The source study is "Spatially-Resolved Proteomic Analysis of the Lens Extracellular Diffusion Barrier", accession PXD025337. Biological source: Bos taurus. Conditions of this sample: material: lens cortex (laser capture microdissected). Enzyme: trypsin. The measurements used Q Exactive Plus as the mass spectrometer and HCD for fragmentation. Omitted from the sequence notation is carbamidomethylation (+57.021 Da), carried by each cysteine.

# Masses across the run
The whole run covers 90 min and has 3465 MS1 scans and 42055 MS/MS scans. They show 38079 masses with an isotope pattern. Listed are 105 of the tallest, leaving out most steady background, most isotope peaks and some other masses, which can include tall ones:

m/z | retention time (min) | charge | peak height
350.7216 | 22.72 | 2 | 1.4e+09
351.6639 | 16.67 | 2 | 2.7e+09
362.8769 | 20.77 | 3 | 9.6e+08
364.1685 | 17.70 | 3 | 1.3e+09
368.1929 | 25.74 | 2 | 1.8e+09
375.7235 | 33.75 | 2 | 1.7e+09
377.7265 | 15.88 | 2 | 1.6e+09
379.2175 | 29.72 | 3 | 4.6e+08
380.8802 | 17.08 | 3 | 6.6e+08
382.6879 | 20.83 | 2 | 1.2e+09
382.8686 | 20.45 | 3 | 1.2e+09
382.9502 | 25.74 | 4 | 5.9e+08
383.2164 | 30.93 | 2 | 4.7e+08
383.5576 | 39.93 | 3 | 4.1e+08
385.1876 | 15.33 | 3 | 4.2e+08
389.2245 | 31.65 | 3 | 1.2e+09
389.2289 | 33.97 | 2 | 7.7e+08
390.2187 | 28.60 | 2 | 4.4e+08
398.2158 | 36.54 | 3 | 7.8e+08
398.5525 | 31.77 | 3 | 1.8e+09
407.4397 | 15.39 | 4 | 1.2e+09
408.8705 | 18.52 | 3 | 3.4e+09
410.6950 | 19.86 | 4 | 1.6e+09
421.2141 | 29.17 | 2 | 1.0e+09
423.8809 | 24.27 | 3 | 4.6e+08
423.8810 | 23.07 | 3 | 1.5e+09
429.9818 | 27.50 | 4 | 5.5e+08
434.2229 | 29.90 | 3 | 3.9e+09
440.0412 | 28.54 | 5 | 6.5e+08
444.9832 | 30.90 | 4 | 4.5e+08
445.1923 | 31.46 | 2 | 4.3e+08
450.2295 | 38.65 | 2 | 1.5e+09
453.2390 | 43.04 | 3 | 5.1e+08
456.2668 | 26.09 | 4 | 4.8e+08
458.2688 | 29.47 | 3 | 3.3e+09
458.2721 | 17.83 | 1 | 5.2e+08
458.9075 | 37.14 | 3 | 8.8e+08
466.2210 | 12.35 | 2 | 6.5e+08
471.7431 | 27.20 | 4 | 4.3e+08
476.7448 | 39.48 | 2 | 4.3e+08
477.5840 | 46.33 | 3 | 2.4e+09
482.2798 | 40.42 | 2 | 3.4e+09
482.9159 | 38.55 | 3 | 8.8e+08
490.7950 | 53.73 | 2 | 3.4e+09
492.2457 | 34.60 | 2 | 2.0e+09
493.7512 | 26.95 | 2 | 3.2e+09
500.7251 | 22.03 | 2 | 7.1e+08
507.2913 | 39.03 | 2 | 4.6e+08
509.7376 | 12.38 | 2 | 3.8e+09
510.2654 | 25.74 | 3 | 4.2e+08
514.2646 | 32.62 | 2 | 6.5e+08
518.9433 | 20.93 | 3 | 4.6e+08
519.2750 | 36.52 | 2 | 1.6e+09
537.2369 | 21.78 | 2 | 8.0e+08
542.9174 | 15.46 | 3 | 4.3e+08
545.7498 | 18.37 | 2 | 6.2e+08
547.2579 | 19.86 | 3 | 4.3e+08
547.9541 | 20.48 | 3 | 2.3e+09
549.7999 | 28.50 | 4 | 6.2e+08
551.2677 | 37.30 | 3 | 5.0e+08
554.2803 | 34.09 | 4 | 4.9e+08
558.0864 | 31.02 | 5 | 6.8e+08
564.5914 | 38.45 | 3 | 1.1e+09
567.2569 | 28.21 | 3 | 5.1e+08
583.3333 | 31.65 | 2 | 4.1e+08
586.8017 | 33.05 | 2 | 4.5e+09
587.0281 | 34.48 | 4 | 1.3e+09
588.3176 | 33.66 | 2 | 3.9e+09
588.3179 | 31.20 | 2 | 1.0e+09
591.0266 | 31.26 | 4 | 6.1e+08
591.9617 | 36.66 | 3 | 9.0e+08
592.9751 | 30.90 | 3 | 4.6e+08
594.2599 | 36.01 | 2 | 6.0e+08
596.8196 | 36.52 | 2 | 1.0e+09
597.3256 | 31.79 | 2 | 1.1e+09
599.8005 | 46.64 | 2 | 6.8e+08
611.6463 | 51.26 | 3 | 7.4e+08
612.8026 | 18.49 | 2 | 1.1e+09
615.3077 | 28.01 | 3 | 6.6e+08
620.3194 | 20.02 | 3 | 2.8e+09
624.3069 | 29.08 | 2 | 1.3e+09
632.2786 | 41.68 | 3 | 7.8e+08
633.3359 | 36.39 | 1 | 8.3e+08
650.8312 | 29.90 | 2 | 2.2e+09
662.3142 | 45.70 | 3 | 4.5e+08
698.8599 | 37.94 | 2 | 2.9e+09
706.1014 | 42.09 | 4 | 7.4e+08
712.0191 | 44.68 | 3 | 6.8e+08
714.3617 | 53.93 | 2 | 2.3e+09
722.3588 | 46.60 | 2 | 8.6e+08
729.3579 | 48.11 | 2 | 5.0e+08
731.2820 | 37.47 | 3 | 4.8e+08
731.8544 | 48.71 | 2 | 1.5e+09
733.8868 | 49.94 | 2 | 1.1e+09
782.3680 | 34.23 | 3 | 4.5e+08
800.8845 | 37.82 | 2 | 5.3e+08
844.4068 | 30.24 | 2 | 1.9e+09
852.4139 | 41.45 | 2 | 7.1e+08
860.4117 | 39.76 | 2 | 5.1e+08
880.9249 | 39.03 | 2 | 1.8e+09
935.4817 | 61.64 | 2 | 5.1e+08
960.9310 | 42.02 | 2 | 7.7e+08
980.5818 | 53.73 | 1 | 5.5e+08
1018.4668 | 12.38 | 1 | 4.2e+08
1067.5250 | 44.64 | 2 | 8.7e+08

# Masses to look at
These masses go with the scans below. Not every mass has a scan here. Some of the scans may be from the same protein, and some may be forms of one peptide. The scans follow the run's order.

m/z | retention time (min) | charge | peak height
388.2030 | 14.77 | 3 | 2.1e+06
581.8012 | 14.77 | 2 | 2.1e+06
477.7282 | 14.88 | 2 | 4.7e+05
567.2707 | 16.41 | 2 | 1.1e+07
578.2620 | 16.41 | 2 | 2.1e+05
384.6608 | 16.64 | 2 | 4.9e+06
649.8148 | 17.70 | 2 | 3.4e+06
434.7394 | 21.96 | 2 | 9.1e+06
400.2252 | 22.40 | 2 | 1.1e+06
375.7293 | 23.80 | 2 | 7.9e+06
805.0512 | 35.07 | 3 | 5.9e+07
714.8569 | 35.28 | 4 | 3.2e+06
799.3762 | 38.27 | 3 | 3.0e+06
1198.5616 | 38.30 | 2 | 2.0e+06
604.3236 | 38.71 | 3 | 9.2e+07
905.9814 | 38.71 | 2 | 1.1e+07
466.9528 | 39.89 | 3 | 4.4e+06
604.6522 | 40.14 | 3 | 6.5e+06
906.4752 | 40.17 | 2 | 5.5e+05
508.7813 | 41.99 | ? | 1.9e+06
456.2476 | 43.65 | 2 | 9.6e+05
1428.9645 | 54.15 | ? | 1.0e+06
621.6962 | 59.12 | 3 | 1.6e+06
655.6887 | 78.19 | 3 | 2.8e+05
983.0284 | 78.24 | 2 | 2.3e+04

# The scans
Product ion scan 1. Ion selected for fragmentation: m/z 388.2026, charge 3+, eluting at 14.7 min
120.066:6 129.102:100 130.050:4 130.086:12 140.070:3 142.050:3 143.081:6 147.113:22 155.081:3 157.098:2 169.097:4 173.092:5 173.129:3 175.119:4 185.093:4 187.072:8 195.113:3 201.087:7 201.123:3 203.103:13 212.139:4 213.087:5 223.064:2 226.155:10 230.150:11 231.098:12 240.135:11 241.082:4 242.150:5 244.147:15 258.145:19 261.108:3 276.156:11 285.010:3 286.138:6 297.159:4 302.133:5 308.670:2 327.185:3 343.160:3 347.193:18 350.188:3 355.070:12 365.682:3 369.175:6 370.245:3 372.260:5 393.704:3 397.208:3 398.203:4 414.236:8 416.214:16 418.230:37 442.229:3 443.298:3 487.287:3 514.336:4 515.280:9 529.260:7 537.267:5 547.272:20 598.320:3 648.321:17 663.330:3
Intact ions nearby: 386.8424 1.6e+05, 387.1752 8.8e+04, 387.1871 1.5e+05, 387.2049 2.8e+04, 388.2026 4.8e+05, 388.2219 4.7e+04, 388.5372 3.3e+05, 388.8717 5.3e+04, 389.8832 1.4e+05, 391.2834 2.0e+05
Top hit: TKQ[Deamidated]GVTEAAEK (confidence 0.98)
From: Gamma-synuclein (SNCG, Q9NZ50) (or a close relative)
Annotation:
| m/z | ion |
|---|---|
| 147.113 | y1 |
| 276.156 | y2 |
| 347.193 | y3 |
| 418.230 | y4 |
| 547.272 | y5 |
| 648.321 | y6 |
| 230.150 | b2 |
| 416.214 | b4 |
| 515.280 | b5 |
| 258.145 | b5^2 |
| 308.670 | b6^2 |
| 129.102 | y1-H2O |
| 130.086 | y1-NH3 |
| 529.260 | y5-H2O |
| 365.682 | y7-NH3^2 |
| 393.704 | y8-H2O^2 |
| 212.139 | b2-H2O |
| 398.203 | b4-H2O |
| 598.320 | b6-H2O |
| 487.287 | a5 |
| 286.138 | internal Q[Deamidated]GV |
| 302.133 | internal TEA |
| 414.236 | internal KQ[Deamidated]GV |

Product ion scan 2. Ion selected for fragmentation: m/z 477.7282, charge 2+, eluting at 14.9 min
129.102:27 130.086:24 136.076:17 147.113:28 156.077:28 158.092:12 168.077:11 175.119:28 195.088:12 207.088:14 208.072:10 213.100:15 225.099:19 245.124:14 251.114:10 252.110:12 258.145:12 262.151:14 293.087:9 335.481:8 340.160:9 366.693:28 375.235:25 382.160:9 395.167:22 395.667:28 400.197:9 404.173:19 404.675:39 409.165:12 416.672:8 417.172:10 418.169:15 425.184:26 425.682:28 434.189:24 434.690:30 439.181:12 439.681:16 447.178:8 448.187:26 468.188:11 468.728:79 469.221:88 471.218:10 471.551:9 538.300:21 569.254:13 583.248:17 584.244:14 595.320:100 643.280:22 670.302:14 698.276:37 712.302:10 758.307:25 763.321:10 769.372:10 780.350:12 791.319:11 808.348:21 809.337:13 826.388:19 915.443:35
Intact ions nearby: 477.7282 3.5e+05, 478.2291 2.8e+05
Top hit: QGVTEAAEK plus a sodium ion in place of a proton (+21.982 Da), site not determined (confidence 0.90)
From: Gamma-synuclein (SNCG, Q9NZ50) (or a close relative)
Annotation:
| m/z | ion |
|---|---|
| 147.113 | y1 |
| 569.254 | y5 |
| 670.302 | y6 |
| 769.372 | y7 |
| 826.388 | y8 |
| 808.348 | b8 |
| 129.102 | y1-H2O |
| 130.086 | y1-NH3 |
| 258.145 | y2-H2O |
| 168.077 | b2-H2O |
| 791.319 | b8-NH3 |
| 158.092 | a2 |
| 780.350 | a8 |
| 468.728 | precursor-H2O^2 |
| 469.221 | precursor-NH3^2 |

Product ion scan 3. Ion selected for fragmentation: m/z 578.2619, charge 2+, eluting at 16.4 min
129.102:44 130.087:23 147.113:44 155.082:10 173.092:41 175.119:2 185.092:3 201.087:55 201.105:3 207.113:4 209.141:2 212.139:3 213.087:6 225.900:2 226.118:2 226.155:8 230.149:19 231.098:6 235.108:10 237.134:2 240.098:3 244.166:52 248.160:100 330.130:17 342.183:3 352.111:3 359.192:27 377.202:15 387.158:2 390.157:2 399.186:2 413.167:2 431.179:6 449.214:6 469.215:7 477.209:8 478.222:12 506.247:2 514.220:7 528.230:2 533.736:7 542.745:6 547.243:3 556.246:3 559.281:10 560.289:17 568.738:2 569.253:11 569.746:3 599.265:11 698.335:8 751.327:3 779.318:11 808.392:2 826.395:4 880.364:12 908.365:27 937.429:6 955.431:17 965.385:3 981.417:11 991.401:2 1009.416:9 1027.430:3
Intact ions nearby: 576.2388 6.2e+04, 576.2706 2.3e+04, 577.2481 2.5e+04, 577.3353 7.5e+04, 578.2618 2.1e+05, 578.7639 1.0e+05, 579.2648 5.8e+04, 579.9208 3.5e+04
Top hit: AEEQVAEETK plus a sodium ion in place of a proton (+21.982 Da), site not determined (confidence 0.90)
From: Gamma-synuclein (SNCG, Q9NZ50)
Annotation:
| m/z | ion |
|---|---|
| 147.113 | y1 |
| 248.160 | y2 |
| 377.202 | y3 |
| 528.230 | y4 |
| 599.265 | y5 |
| 698.335 | y6 |
| 826.395 | y7 |
| 955.431 | y8 |
| 478.222 | y8^2 |
| 542.745 | y9^2 |
| 201.087 | b2 |
| 330.130 | b3 |
| 779.318 | b7 |
| 908.365 | b8 |
| 1009.416 | b9 |
| 129.102 | y1-H2O |
| 130.087 | y1-NH3 |
| 230.149 | y2-H2O |
| 359.192 | y3-H2O |
| 808.392 | y7-H2O |
| 937.429 | y8-H2O |
| 469.215 | y8-H2O^2 |
| 533.736 | y9-H2O^2 |
| 991.401 | b9-H2O |
| 173.092 | a2 |
| 751.327 | a7 |
| 880.364 | a8 |
| 981.417 | a9 |
| 569.253 | precursor-H2O^2 |
| 569.746 | precursor-NH3^2 |
| 213.087 | internal ET-H2O |
| 231.098 | internal ET |
| 352.111 | internal AE[Cation:Na]E |

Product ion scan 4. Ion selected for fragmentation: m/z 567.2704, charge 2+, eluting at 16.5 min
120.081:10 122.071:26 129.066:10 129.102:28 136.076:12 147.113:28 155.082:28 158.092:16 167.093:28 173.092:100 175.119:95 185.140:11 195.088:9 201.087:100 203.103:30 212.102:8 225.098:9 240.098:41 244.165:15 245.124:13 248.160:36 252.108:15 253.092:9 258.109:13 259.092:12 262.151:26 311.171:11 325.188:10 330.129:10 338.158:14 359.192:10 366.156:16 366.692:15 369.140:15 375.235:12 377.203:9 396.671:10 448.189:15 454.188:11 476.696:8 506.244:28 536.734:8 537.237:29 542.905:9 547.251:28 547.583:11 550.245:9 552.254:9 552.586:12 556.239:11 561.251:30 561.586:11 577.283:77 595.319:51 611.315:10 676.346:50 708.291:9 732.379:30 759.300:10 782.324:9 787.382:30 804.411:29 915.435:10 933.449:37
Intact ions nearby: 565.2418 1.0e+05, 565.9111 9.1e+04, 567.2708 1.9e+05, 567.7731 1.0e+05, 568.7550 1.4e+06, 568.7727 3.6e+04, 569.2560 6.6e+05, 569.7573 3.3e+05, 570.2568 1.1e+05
Compared with scan 3, the neutral mass is about 21.98 Da lighter. The peaks in common include that scan's b2, b3, y1, y2 and y3. Shifted by that mass: scan 3's y4 to 506.244, y5 to 577.283, y6 to 676.346, y7 to 804.411, y8 to 933.449.
Top hit: AEEQVAEETK (confidence 0.99)
From: Gamma-synuclein (SNCG, Q9NZ50)
Annotation:
| m/z | ion |
|---|---|
| 147.113 | y1 |
| 248.160 | y2 |
| 377.203 | y3 |
| 506.244 | y4 |
| 577.283 | y5 |
| 676.346 | y6 |
| 804.411 | y7 |
| 933.449 | y8 |
| 201.087 | b2 |
| 330.129 | b3 |
| 129.102 | y1-H2O |
| 359.192 | y3-H2O |
| 787.382 | y7-NH3 |
| 915.435 | y8-H2O |
| 173.092 | a2 |

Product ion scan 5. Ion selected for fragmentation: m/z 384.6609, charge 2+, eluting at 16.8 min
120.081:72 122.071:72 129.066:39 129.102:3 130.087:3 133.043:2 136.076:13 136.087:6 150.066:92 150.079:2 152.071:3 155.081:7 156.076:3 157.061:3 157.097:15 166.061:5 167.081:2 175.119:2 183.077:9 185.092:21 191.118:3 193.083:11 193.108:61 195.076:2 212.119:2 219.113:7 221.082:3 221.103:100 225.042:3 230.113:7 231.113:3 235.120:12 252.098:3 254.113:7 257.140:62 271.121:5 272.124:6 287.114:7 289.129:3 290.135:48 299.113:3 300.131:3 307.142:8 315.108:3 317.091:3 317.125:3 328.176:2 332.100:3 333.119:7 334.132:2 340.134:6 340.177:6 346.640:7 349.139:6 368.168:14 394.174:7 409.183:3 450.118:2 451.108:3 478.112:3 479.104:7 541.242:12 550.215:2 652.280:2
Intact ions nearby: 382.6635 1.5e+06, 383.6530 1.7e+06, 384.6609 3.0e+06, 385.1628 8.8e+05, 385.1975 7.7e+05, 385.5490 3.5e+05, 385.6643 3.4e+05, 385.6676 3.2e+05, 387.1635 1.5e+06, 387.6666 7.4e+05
Top hit: no reliable match

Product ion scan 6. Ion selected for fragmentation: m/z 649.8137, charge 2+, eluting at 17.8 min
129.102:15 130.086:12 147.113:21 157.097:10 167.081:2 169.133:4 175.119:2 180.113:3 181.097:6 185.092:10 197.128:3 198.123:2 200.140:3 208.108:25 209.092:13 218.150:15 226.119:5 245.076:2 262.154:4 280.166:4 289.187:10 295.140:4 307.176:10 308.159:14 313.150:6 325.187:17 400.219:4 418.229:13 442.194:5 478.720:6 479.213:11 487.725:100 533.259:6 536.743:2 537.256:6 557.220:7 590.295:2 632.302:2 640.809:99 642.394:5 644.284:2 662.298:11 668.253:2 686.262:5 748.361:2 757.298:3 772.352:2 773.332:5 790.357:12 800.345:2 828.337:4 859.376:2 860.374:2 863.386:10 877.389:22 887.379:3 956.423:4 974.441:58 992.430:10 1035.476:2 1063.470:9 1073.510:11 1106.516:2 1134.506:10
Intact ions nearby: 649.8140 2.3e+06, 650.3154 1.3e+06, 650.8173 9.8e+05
Top hit: QPVPSQEDEAAK (confidence 0.99)
From: Gamma-synuclein (SNCG, Q9NZ50)
Annotation:
| m/z | ion |
|---|---|
| 147.113 | y1 |
| 218.150 | y2 |
| 289.187 | y3 |
| 418.229 | y4 |
| 533.259 | y5 |
| 662.298 | y6 |
| 790.357 | y7 |
| 877.389 | y8 |
| 974.441 | y9 |
| 487.725 | y9^2 |
| 1073.510 | y10 |
| 537.256 | y10^2 |
| 226.119 | b2 |
| 325.187 | b3 |
| 129.102 | y1-H2O |
| 130.086 | y1-NH3 |
| 200.140 | y2-H2O |
| 400.219 | y4-H2O |
| 644.284 | y6-H2O |
| 772.352 | y7-H2O |
| 773.332 | y7-NH3 |
| 859.376 | y8-H2O |
| 956.423 | y9-H2O |
| 478.720 | y9-H2O^2 |
| 479.213 | y9-NH3^2 |
| 208.108 | b2-H2O |
| 209.092 | b2-NH3 |
| 307.176 | b3-H2O |
| 308.159 | b3-NH3 |
| 748.361 | b7-H2O |
| 863.386 | b8-H2O |
| 992.430 | b9-H2O |
| 1063.470 | b10-H2O |
| 1134.506 | b11-H2O |
| 198.123 | a2 |
| 640.809 | precursor-H2O^2 |
| 157.097 | internal PS-CO |
| 167.081 | internal PS-H2O |
| 169.133 | internal PV-CO |
| 185.092 | internal PS |
| 197.128 | internal PV |
| 245.076 | internal ED |
| 295.140 | internal PSQ-H2O |
| 313.150 | internal PSQ |
| 442.194 | internal PSQE |
| 557.220 | internal PSQED |
| 686.262 | internal PSQEDE |

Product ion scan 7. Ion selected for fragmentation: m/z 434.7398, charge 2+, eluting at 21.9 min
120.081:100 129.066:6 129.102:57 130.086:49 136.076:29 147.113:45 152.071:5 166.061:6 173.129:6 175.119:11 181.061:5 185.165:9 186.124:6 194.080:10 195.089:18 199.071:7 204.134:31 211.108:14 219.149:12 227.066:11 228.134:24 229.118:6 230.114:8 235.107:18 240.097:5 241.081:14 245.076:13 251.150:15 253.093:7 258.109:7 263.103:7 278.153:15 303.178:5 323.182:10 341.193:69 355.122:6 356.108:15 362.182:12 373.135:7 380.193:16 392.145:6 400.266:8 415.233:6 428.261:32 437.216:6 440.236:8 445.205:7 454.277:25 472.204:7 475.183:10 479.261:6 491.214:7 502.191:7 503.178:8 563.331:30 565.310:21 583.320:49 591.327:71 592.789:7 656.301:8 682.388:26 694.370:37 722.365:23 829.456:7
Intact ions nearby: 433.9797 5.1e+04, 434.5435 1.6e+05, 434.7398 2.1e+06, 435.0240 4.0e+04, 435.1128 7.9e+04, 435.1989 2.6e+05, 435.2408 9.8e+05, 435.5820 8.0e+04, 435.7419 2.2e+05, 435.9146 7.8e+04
Top hit: unassigned

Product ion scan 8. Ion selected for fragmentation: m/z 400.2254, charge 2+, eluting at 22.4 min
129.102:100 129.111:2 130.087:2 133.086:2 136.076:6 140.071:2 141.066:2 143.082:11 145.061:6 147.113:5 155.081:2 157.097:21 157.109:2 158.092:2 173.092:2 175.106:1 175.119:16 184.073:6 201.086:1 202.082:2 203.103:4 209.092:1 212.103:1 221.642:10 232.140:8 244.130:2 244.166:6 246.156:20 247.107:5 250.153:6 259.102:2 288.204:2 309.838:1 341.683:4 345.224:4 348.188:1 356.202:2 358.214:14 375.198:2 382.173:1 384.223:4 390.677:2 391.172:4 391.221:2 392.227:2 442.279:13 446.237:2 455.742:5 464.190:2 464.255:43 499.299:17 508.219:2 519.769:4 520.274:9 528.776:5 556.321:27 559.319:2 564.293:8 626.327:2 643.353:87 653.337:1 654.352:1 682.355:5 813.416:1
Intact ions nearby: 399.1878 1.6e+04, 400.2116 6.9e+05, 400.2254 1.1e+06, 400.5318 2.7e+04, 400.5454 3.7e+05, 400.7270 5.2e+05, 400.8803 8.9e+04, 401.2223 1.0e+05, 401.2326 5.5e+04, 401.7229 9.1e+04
Top hit: GVSGGPLGR (confidence 0.99)
From: Glutathione S-transferase (LOC783879, F6QEM8)
Annotation:
| m/z | ion |
|---|---|
| 175.119 | y1 |
| 232.140 | y2 |
| 345.224 | y3 |
| 442.279 | y4 |
| 221.642 | y4^2 |
| 499.299 | y5 |
| 250.153 | y5^2 |
| 556.321 | y6 |
| 643.353 | y7 |
| 157.097 | b2 |
| 244.130 | b3 |
| 157.109 | y1-H2O |
| 158.092 | y1-NH3 |
| 626.327 | y7-NH3 |
| 129.102 | a2 |
| 391.221 | precursor-H2O^2 |
| 145.061 | internal SG |
| 155.081 | internal GP |
| 184.073 | internal SGG-H2O |
| 202.082 | internal SGG |
| 212.103 | internal GGP |

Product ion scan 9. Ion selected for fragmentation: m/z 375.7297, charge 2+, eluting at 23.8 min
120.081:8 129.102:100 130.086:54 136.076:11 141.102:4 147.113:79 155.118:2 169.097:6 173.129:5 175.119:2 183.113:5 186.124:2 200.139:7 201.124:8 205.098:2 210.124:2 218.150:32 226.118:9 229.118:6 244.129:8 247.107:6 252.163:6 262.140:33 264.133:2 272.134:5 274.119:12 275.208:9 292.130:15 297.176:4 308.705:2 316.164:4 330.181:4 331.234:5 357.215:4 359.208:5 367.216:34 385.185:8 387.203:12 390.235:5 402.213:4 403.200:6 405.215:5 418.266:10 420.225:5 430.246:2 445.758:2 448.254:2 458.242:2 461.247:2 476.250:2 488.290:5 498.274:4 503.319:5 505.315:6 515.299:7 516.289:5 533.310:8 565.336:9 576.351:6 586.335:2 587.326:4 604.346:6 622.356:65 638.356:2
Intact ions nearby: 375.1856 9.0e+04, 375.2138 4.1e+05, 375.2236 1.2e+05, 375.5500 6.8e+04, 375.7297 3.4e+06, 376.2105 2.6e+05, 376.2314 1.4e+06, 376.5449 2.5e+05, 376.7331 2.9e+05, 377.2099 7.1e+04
Top hit: KGFSIAK (confidence 0.99)
From: Gamma-synuclein (SNCG, Q9NZ50)
Annotation:
| m/z | ion |
|---|---|
| 147.113 | y1 |
| 218.150 | y2 |
| 331.234 | y3 |
| 418.266 | y4 |
| 565.336 | y5 |
| 622.356 | y6 |
| 186.124 | b2 |
| 420.225 | b4 |
| 533.310 | b5 |
| 604.346 | b6 |
| 129.102 | y1-H2O |
| 130.086 | y1-NH3 |
| 200.139 | y2-H2O |
| 201.124 | y2-NH3 |
| 169.097 | b2-NH3 |
| 316.164 | b3-NH3 |
| 402.213 | b4-H2O |
| 403.200 | b4-NH3 |
| 515.299 | b5-H2O |
| 586.335 | b6-H2O |
| 587.326 | b6-NH3 |
| 505.315 | a5 |
| 576.351 | a6 |
| 367.216 | precursor-NH3^2 |
| 205.098 | internal GF |
| 274.119 | internal GFS-H2O |
| 292.130 | internal GFS |
| 405.215 | internal GFSI |
| 120.081 | F immonium |

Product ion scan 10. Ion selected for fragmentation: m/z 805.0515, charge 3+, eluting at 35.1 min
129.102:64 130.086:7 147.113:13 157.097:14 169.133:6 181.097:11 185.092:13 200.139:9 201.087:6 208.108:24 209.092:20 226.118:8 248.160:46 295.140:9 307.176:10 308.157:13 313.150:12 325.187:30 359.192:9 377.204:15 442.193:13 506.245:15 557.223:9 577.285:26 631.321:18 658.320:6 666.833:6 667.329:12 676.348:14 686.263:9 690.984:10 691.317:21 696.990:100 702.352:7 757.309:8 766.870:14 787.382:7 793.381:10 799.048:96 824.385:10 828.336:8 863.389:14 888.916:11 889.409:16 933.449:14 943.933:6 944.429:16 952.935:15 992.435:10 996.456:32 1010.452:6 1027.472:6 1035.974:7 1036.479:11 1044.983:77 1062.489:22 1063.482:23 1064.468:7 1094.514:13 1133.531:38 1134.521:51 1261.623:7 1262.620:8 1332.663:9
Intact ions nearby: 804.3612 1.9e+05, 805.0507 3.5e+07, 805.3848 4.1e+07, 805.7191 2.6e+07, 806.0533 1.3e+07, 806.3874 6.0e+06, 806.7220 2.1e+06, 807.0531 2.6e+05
Compared with scan 6, the neutral mass is about 1114.52 Da heavier. The peaks in common include scan 6's b2, b3 and y1. Shifted by that mass, divided by the ion's charge: that scan's y2 to 1332.663 (y12 here), y9^2 to 1044.983 (y19^2 here), y10^2 to 1094.514 (y20^2 here).
Top hit: QPVPSQEDEAAKAEEQVAEETK (confidence 0.99)
From: Gamma-synuclein (SNCG, Q9NZ50)
Annotation:
| m/z | ion |
|---|---|
| 147.113 | y1 |
| 248.160 | y2 |
| 377.204 | y3 |
| 506.245 | y4 |
| 577.285 | y5 |
| 676.348 | y6 |
| 933.449 | y8 |
| 1062.489 | y9 |
| 1133.531 | y10 |
| 1261.623 | y11 |
| 631.321 | y11^2 |
| 1332.663 | y12 |
| 666.833 | y12^2 |
| 702.352 | y13^2 |
| 766.870 | y14^2 |
| 824.385 | y15^2 |
| 888.916 | y16^2 |
| 952.935 | y17^2 |
| 996.456 | y18^2 |
| 1044.983 | y19^2 |
| 696.990 | y19^3 |
| 1094.514 | y20^2 |
| 226.118 | b2 |
| 325.187 | b3 |
| 1010.452 | b9 |
| 129.102 | y1-H2O |
| 130.086 | y1-NH3 |
| 359.192 | y3-H2O |
| 787.382 | y7-NH3 |
| 658.320 | y12-NH3^2 |
| 943.933 | y17-H2O^2 |
| 944.429 | y17-NH3^2 |
| 1035.974 | y19-H2O^2 |
| 1036.479 | y19-NH3^2 |
| 208.108 | b2-H2O |
| 209.092 | b2-NH3 |
| 307.176 | b3-H2O |
| 308.157 | b3-NH3 |
| 863.389 | b8-H2O |
| 992.435 | b9-H2O |
| 1063.482 | b10-H2O |
| 1064.468 | b10-NH3 |
| 1134.521 | b11-H2O |
| 1262.620 | b12-H2O |
| 667.329 | b13-H2O^2 |
| 799.048 | precursor-H2O^3 |
| 157.097 | internal PS-CO |
| 185.092 | internal PS |
| 200.139 | internal AK |
| 201.087 | internal EA |
| 295.140 | internal PSQ-H2O |
| 313.150 | internal PSQ |
| 442.193 | internal PSQE |
| 557.223 | internal PSQED |
| 686.263 | internal PSQEDE |

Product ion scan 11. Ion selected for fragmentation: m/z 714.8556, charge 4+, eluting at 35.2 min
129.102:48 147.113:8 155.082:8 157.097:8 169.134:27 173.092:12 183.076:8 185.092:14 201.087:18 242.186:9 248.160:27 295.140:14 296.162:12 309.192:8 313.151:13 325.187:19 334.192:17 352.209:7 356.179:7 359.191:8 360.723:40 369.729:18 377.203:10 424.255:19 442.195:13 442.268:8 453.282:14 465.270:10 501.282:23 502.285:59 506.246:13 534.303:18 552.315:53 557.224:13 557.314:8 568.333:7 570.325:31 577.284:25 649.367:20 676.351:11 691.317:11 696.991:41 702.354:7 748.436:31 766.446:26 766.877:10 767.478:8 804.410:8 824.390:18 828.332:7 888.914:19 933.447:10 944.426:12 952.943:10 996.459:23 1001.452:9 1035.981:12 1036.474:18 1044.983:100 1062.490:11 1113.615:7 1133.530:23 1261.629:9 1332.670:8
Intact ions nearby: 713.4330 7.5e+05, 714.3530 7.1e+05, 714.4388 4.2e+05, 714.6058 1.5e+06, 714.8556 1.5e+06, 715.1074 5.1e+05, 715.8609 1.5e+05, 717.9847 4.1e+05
Top hit: EALKQPVPSQEDEAAKAEEQVAEETK with an M+2 precursor (confidence 0.99)
From: Gamma-synuclein (SNCG, Q9NZ50)
Annotation:
| m/z | ion |
|---|---|
| 147.113 | y1 |
| 248.160 | y2 |
| 377.203 | y3 |
| 506.246 | y4 |
| 577.284 | y5 |
| 676.351 | y6 |
| 804.410 | y7 |
| 933.447 | y8 |
| 1062.490 | y9 |
| 1133.530 | y10 |
| 1261.629 | y11 |
| 1332.670 | y12 |
| 702.354 | y13^2 |
| 766.877 | y14^2 |
| 824.390 | y15^2 |
| 888.914 | y16^2 |
| 952.943 | y17^2 |
| 996.459 | y18^2 |
| 1044.983 | y19^2 |
| 696.991 | y19^3 |
| 201.087 | b2 |
| 442.268 | b4 |
| 570.325 | b5 |
| 334.192 | b6^2 |
| 766.446 | b7 |
| 129.102 | y1-H2O |
| 359.191 | y3-H2O |
| 944.426 | y17-NH3^2 |
| 1035.981 | y19-H2O^2 |
| 1036.474 | y19-NH3^2 |
| 183.076 | b2-H2O |
| 296.162 | b3-H2O |
| 424.255 | b4-H2O |
| 552.315 | b5-H2O |
| 649.367 | b6-H2O |
| 325.187 | b6-H2O^2 |
| 748.436 | b7-H2O |
| 173.092 | a2 |
| 157.097 | internal PS-CO |
| 185.092 | internal PS |
| 242.186 | internal LK |
| 295.140 | internal PSQ-H2O |
| 313.151 | internal PSQ |
| 442.195 | internal PSQE |
| 453.282 | internal KQPV |
| 557.224 | internal PSQED |

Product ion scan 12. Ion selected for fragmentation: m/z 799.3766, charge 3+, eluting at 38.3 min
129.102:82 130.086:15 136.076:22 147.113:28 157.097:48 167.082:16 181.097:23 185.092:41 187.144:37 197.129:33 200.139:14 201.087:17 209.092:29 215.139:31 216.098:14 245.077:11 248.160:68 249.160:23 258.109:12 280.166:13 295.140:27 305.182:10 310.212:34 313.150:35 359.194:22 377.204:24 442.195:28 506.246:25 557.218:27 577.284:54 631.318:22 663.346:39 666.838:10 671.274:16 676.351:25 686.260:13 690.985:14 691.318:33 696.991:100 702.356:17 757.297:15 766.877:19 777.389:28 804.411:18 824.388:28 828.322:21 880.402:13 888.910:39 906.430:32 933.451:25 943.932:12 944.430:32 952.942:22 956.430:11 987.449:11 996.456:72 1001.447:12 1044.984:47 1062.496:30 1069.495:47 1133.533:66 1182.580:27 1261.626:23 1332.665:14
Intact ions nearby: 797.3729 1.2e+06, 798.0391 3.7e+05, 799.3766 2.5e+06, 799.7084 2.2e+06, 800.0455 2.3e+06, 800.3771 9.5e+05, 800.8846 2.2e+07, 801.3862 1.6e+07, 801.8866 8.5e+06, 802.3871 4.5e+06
Against scan 10, this peptide measures about 17.02 Da lighter. Shared peaks include scan 10's y13^2, y14^2, y15^2, y16^2, y17^2, y18^2, y19^2 and y19^3. Shifted by that mass: that scan's b2 to 209.092.
Top hit: [Gln->pyro-Glu]-QPVPSQEDEAAKAEEQVAEETK (confidence 0.99)
From: Gamma-synuclein (SNCG, Q9NZ50)
Annotation:
| m/z | ion |
|---|---|
| 147.113 | y1 |
| 248.160 | y2 |
| 377.204 | y3 |
| 506.246 | y4 |
| 577.284 | y5 |
| 676.351 | y6 |
| 804.411 | y7 |
| 933.451 | y8 |
| 1062.496 | y9 |
| 1133.533 | y10 |
| 1261.626 | y11 |
| 631.318 | y11^2 |
| 1332.665 | y12 |
| 666.838 | y12^2 |
| 702.356 | y13^2 |
| 766.877 | y14^2 |
| 824.388 | y15^2 |
| 888.910 | y16^2 |
| 952.942 | y17^2 |
| 996.456 | y18^2 |
| 1044.984 | y19^2 |
| 696.991 | y19^3 |
| 209.092 | b2 |
| 129.102 | y1-H2O |
| 130.086 | y1-NH3 |
| 359.194 | y3-H2O |
| 880.402 | y16-NH3^2 |
| 943.932 | y17-H2O^2 |
| 944.430 | y17-NH3^2 |
| 987.449 | y18-H2O^2 |
| 1001.447 | b19-H2O^2 |
| 181.097 | a2 |
| 280.166 | a3 |
| 157.097 | internal PS-CO |
| 167.082 | internal PS-H2O |
| 185.092 | internal PS |
| 197.129 | internal PV |
| 200.139 | internal AK |
| 201.087 | internal EA |
| 216.098 | internal SQ |
| 245.077 | internal ED |
| 258.109 | internal QE |
| 295.140 | internal PSQ-H2O |
| 313.150 | internal PSQ |
| 442.195 | internal PSQE |
| 557.218 | internal PSQED |
| 686.260 | internal PSQEDE |

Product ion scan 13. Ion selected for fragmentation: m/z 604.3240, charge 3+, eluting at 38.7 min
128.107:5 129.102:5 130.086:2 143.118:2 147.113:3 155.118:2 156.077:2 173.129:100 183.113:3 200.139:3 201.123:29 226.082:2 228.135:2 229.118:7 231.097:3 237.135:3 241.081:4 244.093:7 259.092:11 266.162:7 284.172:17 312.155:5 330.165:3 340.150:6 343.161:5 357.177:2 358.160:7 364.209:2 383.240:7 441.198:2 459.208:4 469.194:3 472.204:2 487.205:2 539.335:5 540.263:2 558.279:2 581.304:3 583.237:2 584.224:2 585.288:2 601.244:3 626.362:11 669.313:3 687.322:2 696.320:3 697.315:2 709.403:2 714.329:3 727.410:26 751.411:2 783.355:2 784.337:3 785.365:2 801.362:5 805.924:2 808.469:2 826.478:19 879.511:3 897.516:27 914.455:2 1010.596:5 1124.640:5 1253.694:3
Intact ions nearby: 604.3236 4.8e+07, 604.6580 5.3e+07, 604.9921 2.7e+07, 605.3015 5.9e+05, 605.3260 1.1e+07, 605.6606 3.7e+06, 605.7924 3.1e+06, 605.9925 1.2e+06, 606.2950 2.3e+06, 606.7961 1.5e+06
Top hit: TVEEVENIAVTSGVVHK (confidence 0.99)
From: Gamma-synuclein (SNCG, Q9NZ50)
Annotation:
| m/z | ion |
|---|---|
| 147.113 | y1 |
| 284.172 | y2 |
| 383.240 | y3 |
| 539.335 | y5 |
| 626.362 | y6 |
| 727.410 | y7 |
| 364.209 | y7^2 |
| 826.478 | y8 |
| 897.516 | y9 |
| 1010.596 | y10 |
| 1124.640 | y11 |
| 1253.694 | y12 |
| 805.924 | y15^2 |
| 201.123 | b2 |
| 330.165 | b3 |
| 459.208 | b4 |
| 558.279 | b5 |
| 687.322 | b6 |
| 801.362 | b7 |
| 914.455 | b8 |
| 129.102 | y1-H2O |
| 130.086 | y1-NH3 |
| 266.162 | y2-H2O |
| 709.403 | y7-H2O |
| 808.469 | y8-H2O |
| 879.511 | y9-H2O |
| 183.113 | b2-H2O |
| 312.155 | b3-H2O |
| 441.198 | b4-H2O |
| 540.263 | b5-H2O |
| 669.313 | b6-H2O |
| 783.355 | b7-H2O |
| 784.337 | b7-NH3 |
| 173.129 | a2 |
| 200.139 | internal NI-CO |
| 226.082 | internal EN-H2O |
| 228.135 | internal NI |
| 229.118 | internal VE |
| 231.097 | internal EE-CO |
| 237.135 | internal VH |
| 241.081 | internal EE-H2O |
| 244.093 | internal EN |
| 259.092 | internal EE |
| 340.150 | internal VEE-H2O |
| 343.161 | internal VEN |
| 357.177 | internal ENI |
| 358.160 | internal VEE |
| 472.204 | internal EVEN |
| 487.205 | internal EEVE |

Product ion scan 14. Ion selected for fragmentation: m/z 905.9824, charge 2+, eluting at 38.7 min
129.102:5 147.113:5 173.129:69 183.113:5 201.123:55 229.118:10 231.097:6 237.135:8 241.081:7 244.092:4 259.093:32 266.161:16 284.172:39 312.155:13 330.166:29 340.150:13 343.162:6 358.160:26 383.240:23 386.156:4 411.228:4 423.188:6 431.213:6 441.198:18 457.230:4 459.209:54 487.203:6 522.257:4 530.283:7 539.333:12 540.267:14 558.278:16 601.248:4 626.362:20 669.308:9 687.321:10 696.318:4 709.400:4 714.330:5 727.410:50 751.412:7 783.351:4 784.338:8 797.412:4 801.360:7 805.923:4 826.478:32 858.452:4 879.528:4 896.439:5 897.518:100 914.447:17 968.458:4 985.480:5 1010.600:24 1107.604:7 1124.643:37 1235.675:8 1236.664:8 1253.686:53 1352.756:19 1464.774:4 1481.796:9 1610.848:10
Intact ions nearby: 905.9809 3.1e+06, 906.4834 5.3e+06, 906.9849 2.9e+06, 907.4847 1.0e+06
Same neutral mass as scan 13, in a different charge state and at about the same time. Recurring here: that scan's y6, y7, y8, y9, y10, y11, y12 and y15^2.
Top hit: TVEEVENIAVTSGVVHK (confidence 0.99)
From: Gamma-synuclein (SNCG, Q9NZ50)
Annotation:
| m/z | ion |
|---|---|
| 147.113 | y1 |
| 284.172 | y2 |
| 383.240 | y3 |
| 539.333 | y5 |
| 626.362 | y6 |
| 727.410 | y7 |
| 826.478 | y8 |
| 897.518 | y9 |
| 1010.600 | y10 |
| 1124.643 | y11 |
| 1253.686 | y12 |
| 1352.756 | y13 |
| 1481.796 | y14 |
| 1610.848 | y15 |
| 805.923 | y15^2 |
| 201.123 | b2 |
| 330.166 | b3 |
| 459.209 | b4 |
| 558.278 | b5 |
| 687.321 | b6 |
| 801.360 | b7 |
| 914.447 | b8 |
| 985.480 | b9 |
| 129.102 | y1-H2O |
| 266.161 | y2-H2O |
| 709.400 | y7-H2O |
| 1235.675 | y12-H2O |
| 1236.664 | y12-NH3 |
| 1464.774 | y14-NH3 |
| 797.412 | y15-NH3^2 |
| 183.113 | b2-H2O |
| 312.155 | b3-H2O |
| 441.198 | b4-H2O |
| 540.267 | b5-H2O |
| 669.308 | b6-H2O |
| 783.351 | b7-H2O |
| 784.338 | b7-NH3 |
| 896.439 | b8-H2O |
| 968.458 | b9-NH3 |
| 173.129 | a2 |
| 431.213 | a4 |
| 530.283 | a5 |
| 229.118 | internal VE |
| 231.097 | internal EE-CO |
| 237.135 | internal VH |
| 241.081 | internal EE-H2O |
| 244.092 | internal EN |
| 259.093 | internal EE |
| 340.150 | internal VEE-H2O |
| 343.162 | internal VEN |
| 358.160 | internal VEE |
| 457.230 | internal VEEV |
| 487.203 | internal EEVE |

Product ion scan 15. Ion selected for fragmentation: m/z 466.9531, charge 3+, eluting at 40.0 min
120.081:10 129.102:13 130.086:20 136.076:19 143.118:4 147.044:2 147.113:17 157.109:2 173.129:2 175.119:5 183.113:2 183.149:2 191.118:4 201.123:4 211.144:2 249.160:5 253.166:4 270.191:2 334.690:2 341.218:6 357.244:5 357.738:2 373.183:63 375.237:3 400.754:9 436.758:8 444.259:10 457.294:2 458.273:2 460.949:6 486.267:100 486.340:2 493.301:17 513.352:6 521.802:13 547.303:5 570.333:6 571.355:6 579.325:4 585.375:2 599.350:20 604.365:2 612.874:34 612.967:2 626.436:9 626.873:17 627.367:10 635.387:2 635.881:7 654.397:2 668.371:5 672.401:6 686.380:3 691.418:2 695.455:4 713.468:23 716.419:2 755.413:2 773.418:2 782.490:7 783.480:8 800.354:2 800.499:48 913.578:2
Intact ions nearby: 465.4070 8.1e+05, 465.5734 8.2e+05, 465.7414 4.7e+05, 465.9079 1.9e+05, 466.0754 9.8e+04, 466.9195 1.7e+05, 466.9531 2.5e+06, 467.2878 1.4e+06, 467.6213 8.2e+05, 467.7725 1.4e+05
Top hit: RTDLLSSLRPIK (confidence 0.75)
Annotation:
| m/z | ion |
|---|---|
| 147.113 | y1 |
| 357.244 | y3 |
| 513.352 | y4 |
| 626.436 | y5 |
| 713.468 | y6 |
| 800.499 | y7 |
| 400.754 | y7^2 |
| 913.578 | y8 |
| 457.294 | y8^2 |
| 571.355 | y10^2 |
| 373.183 | b3 |
| 486.267 | b4 |
| 599.350 | b5 |
| 686.380 | b6 |
| 773.418 | b7 |
| 521.802 | b9^2 |
| 570.333 | b10^2 |
| 626.873 | b11^2 |
| 129.102 | y1-H2O |
| 130.086 | y1-NH3 |
| 695.455 | y6-H2O |
| 782.490 | y7-H2O |
| 783.480 | y7-NH3 |
| 612.874 | y11-H2O^2 |
| 668.371 | b6-H2O |
| 334.690 | b6-H2O^2 |
| 755.413 | b7-H2O |
| 458.273 | a4 |
| 460.949 | precursor-H2O^3 |
| 173.129 | internal LS-CO |
| 183.113 | internal LS-H2O |
| 183.149 | internal PI-CO |
| 201.123 | internal LS |
| 211.144 | internal PI |
| 270.191 | internal LR |
| 444.259 | internal SSLR |

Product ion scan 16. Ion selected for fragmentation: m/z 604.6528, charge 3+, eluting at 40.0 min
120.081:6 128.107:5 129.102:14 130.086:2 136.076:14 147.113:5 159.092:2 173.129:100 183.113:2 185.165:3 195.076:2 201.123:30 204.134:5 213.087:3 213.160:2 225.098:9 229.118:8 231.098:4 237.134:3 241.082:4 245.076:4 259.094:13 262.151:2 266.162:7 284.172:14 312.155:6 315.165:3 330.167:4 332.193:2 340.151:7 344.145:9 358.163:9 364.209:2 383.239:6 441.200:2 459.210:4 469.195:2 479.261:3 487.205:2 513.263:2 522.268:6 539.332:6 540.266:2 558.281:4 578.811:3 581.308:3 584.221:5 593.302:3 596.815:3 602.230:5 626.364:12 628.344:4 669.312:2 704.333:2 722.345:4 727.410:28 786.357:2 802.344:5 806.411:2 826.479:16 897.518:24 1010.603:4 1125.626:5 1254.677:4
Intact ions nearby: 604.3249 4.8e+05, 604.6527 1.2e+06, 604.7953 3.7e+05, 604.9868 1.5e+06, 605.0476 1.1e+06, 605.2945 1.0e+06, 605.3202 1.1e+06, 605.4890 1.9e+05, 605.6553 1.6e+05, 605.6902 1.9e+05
Against scan 14, the neutral mass is about 0.99 Da heavier. Shared peaks include scan 14's y2, y3, y5, y6, y7, y8, y9 and y10. Shifted by that mass, divided by the ion's charge: scan 14's b7 to 802.344, y11 to 1125.626, y12 to 1254.677, y15^2 to 806.411.
Top hit: TVEEVEN[Deamidated]IAVTSGVVHK (confidence 0.99)
From: Gamma-synuclein (SNCG, Q9NZ50)
Annotation:
| m/z | ion |
|---|---|
| 147.113 | y1 |
| 284.172 | y2 |
| 383.239 | y3 |
| 539.332 | y5 |
| 626.364 | y6 |
| 727.410 | y7 |
| 364.209 | y7^2 |
| 826.479 | y8 |
| 897.518 | y9 |
| 1010.603 | y10 |
| 1125.626 | y11 |
| 1254.677 | y12 |
| 806.411 | y15^2 |
| 201.123 | b2 |
| 330.167 | b3 |
| 459.210 | b4 |
| 558.281 | b5 |
| 802.344 | b7 |
| 129.102 | y1-H2O |
| 130.086 | y1-NH3 |
| 266.162 | y2-H2O |
| 183.113 | b2-H2O |
| 312.155 | b3-H2O |
| 441.200 | b4-H2O |
| 540.266 | b5-H2O |
| 669.312 | b6-H2O |
| 173.129 | a2 |
| 229.118 | internal VE |
| 231.098 | internal EE-CO |
| 237.134 | internal VH |
| 241.082 | internal EE-H2O |
| 245.076 | internal EN[Deamidated] |
| 259.094 | internal EE |
| 340.151 | internal VEE-H2O |
| 344.145 | internal VEN[Deamidated] |
| 358.163 | internal VEE |
| 487.205 | internal EEVE |

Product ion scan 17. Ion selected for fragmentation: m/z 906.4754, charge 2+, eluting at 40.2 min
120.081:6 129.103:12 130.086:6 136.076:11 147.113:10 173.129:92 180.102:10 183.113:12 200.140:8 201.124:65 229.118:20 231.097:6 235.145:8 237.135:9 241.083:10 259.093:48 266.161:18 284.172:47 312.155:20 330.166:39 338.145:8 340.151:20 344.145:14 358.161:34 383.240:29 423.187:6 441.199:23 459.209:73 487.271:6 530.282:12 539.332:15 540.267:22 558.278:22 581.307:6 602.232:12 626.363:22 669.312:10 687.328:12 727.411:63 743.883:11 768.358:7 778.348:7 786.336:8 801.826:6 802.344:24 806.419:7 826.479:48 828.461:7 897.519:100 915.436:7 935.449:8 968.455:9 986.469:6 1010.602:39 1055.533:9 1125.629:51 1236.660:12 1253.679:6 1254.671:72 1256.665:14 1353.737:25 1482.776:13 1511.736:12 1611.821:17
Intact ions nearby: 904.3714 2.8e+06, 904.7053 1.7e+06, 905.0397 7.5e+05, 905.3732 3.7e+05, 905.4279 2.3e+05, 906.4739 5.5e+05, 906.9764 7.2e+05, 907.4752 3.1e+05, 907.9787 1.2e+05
The same neutral mass as scan 16, in a different charge state and at about the same time. The peaks in common include that scan's y6, y7, y8, y9, y10, y11, y12 and y15^2.
Top hit: TVEEVEN[Deamidated]IAVTSGVVHK (confidence 0.99)
From: Gamma-synuclein (SNCG, Q9NZ50)
Annotation:
| m/z | ion |
|---|---|
| 147.113 | y1 |
| 284.172 | y2 |
| 383.240 | y3 |
| 539.332 | y5 |
| 626.363 | y6 |
| 727.411 | y7 |
| 826.479 | y8 |
| 897.519 | y9 |
| 1010.602 | y10 |
| 1125.629 | y11 |
| 1254.671 | y12 |
| 1353.737 | y13 |
| 1482.776 | y14 |
| 1611.821 | y15 |
| 806.419 | y15^2 |
| 201.124 | b2 |
| 330.166 | b3 |
| 459.209 | b4 |
| 558.278 | b5 |
| 802.344 | b7 |
| 915.436 | b8 |
| 986.469 | b9 |
| 129.103 | y1-H2O |
| 130.086 | y1-NH3 |
| 266.161 | y2-H2O |
| 1236.660 | y12-H2O |
| 183.113 | b2-H2O |
| 312.155 | b3-H2O |
| 441.199 | b4-H2O |
| 540.267 | b5-H2O |
| 669.312 | b6-H2O |
| 968.455 | b9-H2O |
| 1511.736 | b15-NH3 |
| 173.129 | a2 |
| 530.282 | a5 |
| 229.118 | internal VE |
| 231.097 | internal EE-CO |
| 237.135 | internal VH |
| 241.083 | internal EE-H2O |
| 259.093 | internal EE |
| 340.151 | internal VEE-H2O |
| 344.145 | internal VEN[Deamidated] |
| 358.161 | internal VEE |

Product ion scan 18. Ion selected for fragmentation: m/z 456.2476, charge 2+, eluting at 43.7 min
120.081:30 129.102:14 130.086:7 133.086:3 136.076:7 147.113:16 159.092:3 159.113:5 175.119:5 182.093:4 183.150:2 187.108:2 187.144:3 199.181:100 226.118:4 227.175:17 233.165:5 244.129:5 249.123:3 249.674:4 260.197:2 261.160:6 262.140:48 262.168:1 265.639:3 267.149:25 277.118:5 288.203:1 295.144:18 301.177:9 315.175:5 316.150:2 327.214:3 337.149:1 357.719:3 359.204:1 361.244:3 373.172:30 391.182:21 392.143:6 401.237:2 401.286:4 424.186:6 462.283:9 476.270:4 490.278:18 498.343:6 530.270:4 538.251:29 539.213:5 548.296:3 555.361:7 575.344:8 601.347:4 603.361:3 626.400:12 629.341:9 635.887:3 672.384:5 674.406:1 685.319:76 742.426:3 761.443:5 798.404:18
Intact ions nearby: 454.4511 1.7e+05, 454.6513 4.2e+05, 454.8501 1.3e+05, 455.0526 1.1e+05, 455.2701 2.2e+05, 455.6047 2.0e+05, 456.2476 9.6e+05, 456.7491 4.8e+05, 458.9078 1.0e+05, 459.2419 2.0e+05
Top hit: unidentified
Seems to contain ions of: RLGYISVVDTLK, 3+, precursor 455.27. Ions: y1 147.113, y2 260.197, b3 327.214, y3 361.244, y4 476.270, b4 490.278, y5 575.344, b5 603.361, y6 674.406, y7 761.443

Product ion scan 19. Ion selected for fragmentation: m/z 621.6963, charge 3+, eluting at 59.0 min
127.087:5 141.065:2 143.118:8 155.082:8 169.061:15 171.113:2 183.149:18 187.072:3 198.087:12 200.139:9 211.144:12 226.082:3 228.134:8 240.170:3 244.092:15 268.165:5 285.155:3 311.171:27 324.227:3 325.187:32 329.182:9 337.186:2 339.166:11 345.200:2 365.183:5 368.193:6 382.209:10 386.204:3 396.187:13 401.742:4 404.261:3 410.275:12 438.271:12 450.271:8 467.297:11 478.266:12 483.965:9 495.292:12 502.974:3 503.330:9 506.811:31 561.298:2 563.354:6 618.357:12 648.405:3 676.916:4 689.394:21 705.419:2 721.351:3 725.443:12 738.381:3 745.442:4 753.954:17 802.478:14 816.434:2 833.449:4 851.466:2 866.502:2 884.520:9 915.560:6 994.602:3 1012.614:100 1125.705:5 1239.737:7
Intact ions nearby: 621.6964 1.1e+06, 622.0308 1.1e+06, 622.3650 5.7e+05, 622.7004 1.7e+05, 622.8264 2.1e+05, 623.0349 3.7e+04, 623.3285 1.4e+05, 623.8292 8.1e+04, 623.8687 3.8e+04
Top hit: EGGLGPLNIPLLADVTRK (confidence 0.99)
From: Peroxiredoxin-2 (PRDX2, Q9BGI3)
Annotation:
| m/z | ion |
|---|---|
| 404.261 | y3 |
| 503.330 | y4 |
| 618.357 | y5 |
| 689.394 | y6 |
| 345.200 | y6^2 |
| 802.478 | y7 |
| 401.742 | y7^2 |
| 915.560 | y8 |
| 1012.614 | y9 |
| 506.811 | y9^2 |
| 1125.705 | y10 |
| 563.354 | y10^2 |
| 1239.737 | y11 |
| 676.916 | y12^2 |
| 725.443 | y13^2 |
| 753.954 | y14^2 |
| 187.072 | b2 |
| 244.092 | b3 |
| 738.381 | b8 |
| 851.466 | b9 |
| 994.602 | y9-H2O |
| 745.442 | y14-NH3^2 |
| 169.061 | b2-H2O |
| 226.082 | b3-H2O |
| 339.166 | b4-H2O |
| 396.187 | b5-H2O |
| 721.351 | b8-NH3 |
| 833.449 | b9-H2O |
| 127.087 | internal GP-CO |
| 143.118 | internal GL-CO |
| 155.082 | internal GP |
| 171.113 | internal GL |
| 183.149 | internal PL-CO |
| 200.139 | internal LN-CO |
| 211.144 | internal PL |
| 228.134 | internal LN |
| 268.165 | internal LGP |
| 285.155 | internal GGLG |
| 324.227 | internal IPL |
| 325.187 | internal PLN |
| 382.209 | internal GPLN |
| 438.271 | internal PLNI |
| 648.405 | internal PLNIPL |

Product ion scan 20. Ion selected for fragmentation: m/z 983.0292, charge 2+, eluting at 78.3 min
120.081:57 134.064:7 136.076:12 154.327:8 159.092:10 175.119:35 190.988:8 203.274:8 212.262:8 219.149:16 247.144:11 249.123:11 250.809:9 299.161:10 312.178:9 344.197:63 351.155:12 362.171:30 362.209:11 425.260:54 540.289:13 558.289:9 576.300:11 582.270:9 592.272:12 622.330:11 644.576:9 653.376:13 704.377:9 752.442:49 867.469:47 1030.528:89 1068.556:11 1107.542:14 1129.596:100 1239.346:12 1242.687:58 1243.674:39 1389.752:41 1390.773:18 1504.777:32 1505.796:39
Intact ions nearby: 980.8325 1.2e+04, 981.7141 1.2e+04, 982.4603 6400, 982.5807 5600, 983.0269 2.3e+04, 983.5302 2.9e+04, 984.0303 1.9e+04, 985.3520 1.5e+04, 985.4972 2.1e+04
Top hit: LTFVDFLVYDVLDIHR (confidence 0.99)
From: Glutathione S-transferase (LOC783879, F6QEM8)
Annotation:
| m/z | ion |
|---|---|
| 175.119 | y1 |
| 312.178 | y2 |
| 425.260 | y3 |
| 540.289 | y4 |
| 653.376 | y5 |
| 752.442 | y6 |
| 867.469 | y7 |
| 1030.528 | y8 |
| 1129.596 | y9 |
| 1242.687 | y10 |
| 1389.752 | y11 |
| 1504.777 | y12 |
| 362.209 | b3 |
| 576.300 | b5 |
| 344.197 | b3-H2O |
| 558.289 | b5-H2O |
| 219.149 | internal FV-CO |
| 247.144 | internal FV |
| 249.123 | internal TF |
| 362.171 | internal FVD |
| 120.081 | F immonium |
| 136.076 | Y immonium |

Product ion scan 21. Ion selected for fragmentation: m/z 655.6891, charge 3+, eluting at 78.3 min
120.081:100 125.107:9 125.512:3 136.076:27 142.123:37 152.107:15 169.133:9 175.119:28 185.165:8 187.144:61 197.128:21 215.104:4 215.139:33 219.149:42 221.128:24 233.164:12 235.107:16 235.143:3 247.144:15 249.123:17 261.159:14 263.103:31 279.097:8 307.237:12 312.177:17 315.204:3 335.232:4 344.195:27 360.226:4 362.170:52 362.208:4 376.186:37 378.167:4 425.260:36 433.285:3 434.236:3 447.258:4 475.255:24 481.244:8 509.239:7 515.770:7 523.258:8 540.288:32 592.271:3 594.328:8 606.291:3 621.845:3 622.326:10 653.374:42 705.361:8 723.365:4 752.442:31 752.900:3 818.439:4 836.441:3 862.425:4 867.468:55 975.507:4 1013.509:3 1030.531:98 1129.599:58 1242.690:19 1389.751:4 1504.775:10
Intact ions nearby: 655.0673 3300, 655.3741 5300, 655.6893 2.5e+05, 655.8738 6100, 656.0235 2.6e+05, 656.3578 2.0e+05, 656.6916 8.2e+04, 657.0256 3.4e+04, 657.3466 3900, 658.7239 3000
Same neutral mass as scan 20, in a different charge state and at about the same time. Recurring here: scan 20's y5, y6, y7, y8, y9, y10, y11 and y12.
Top hit: LTFVDFLVYDVLDIHR (confidence 0.99)
From: Glutathione S-transferase (LOC783879, F6QEM8)
Annotation:
| m/z | ion |
|---|---|
| 175.119 | y1 |
| 312.177 | y2 |
| 425.260 | y3 |
| 540.288 | y4 |
| 653.374 | y5 |
| 752.442 | y6 |
| 867.468 | y7 |
| 434.236 | y7^2 |
| 1030.531 | y8 |
| 515.770 | y8^2 |
| 1129.599 | y9 |
| 1242.690 | y10 |
| 621.845 | y10^2 |
| 1389.751 | y11 |
| 1504.775 | y12 |
| 752.900 | y12^2 |
| 215.139 | b2 |
| 362.208 | b3 |
| 723.365 | b6 |
| 523.258 | y4-NH3 |
| 1013.509 | y8-NH3 |
| 197.128 | b2-H2O |
| 344.195 | b3-H2O |
| 705.361 | b6-H2O |
| 818.439 | b7-H2O |
| 187.144 | a2 |
| 215.104 | internal VD |
| 219.149 | internal FV-CO |
| 221.128 | internal TF-CO |
| 233.164 | internal FL-CO |
| 235.107 | internal DF-CO |
| 247.144 | internal FV |
| 249.123 | internal TF |
| 261.159 | internal FL |
| 263.103 | internal DF |
| 279.097 | internal YD |
| 360.226 | internal FLV |
| 362.170 | internal FVD |
| 376.186 | internal DFL |
| 378.167 | internal VYD |
| 475.255 | internal VDFL |
| 509.239 | internal FVDF |
| 120.081 | F immonium |
| 136.076 | Y immonium |

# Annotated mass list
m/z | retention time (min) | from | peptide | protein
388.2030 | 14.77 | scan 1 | TKQ[Deamidated]GVTEAAEK | SNCG (or a close relative)
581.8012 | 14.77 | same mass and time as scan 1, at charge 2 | TKQ[Deamidated]GVTEAAEK | SNCG (or a close relative)
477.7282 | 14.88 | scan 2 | QGVTEAAEK with a sodium ion in place of a proton (+21.982 Da); the site is not settled | SNCG (or a close relative)
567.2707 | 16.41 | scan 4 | AEEQVAEETK | SNCG
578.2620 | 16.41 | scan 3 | AEEQVAEETK plus a sodium ion in place of a proton (+21.982 Da), site not determined | SNCG
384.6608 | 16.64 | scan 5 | unlabelled | -
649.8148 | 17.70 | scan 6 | QPVPSQEDEAAK | SNCG
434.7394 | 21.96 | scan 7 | unlabelled | -
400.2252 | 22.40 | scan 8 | GVSGGPLGR | Glutathione S-transferase (F6QEM8)
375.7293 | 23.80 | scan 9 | KGFSIAK | SNCG
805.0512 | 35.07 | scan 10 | QPVPSQEDEAAKAEEQVAEETK | SNCG
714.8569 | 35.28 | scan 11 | EALKQPVPSQEDEAAKAEEQVAEETK with an M+2 precursor | SNCG
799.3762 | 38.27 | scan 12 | [Gln->pyro-Glu]-QPVPSQEDEAAKAEEQVAEETK | SNCG
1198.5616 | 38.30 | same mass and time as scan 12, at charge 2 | [Gln->pyro-Glu]-QPVPSQEDEAAKAEEQVAEETK | SNCG
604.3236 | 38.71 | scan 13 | TVEEVENIAVTSGVVHK | SNCG
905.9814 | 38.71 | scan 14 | TVEEVENIAVTSGVVHK | SNCG
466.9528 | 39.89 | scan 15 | RTDLLSSLRPIK (uncertain) | -
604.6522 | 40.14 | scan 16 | TVEEVEN[Deamidated]IAVTSGVVHK | SNCG
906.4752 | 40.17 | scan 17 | TVEEVEN[Deamidated]IAVTSGVVHK | SNCG
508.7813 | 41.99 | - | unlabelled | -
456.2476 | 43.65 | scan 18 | unlabelled | -
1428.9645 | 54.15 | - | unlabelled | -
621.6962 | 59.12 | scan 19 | EGGLGPLNIPLLADVTRK | PRDX2
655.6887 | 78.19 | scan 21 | LTFVDFLVYDVLDIHR | Glutathione S-transferase (F6QEM8)
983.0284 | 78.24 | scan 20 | LTFVDFLVYDVLDIHR | Glutathione S-transferase (F6QEM8)

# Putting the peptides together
- Scans 1, 2, 3, 4, 6, 9, 10, 11, 12, 13, 14, 16 and 17: 8 peptides of Gamma-synuclein (SNCG, Q9NZ50). These scans cover residues 6-12, 22-32 and 81-123 of its 127 residues. 2 of the peptides could also come from a close relative.
- Scans 8, 20 and 21: 2 peptides of Glutathione S-transferase (LOC783879, F6QEM8). These scans cover residues 12-20 and 178-193 of its 243 residues.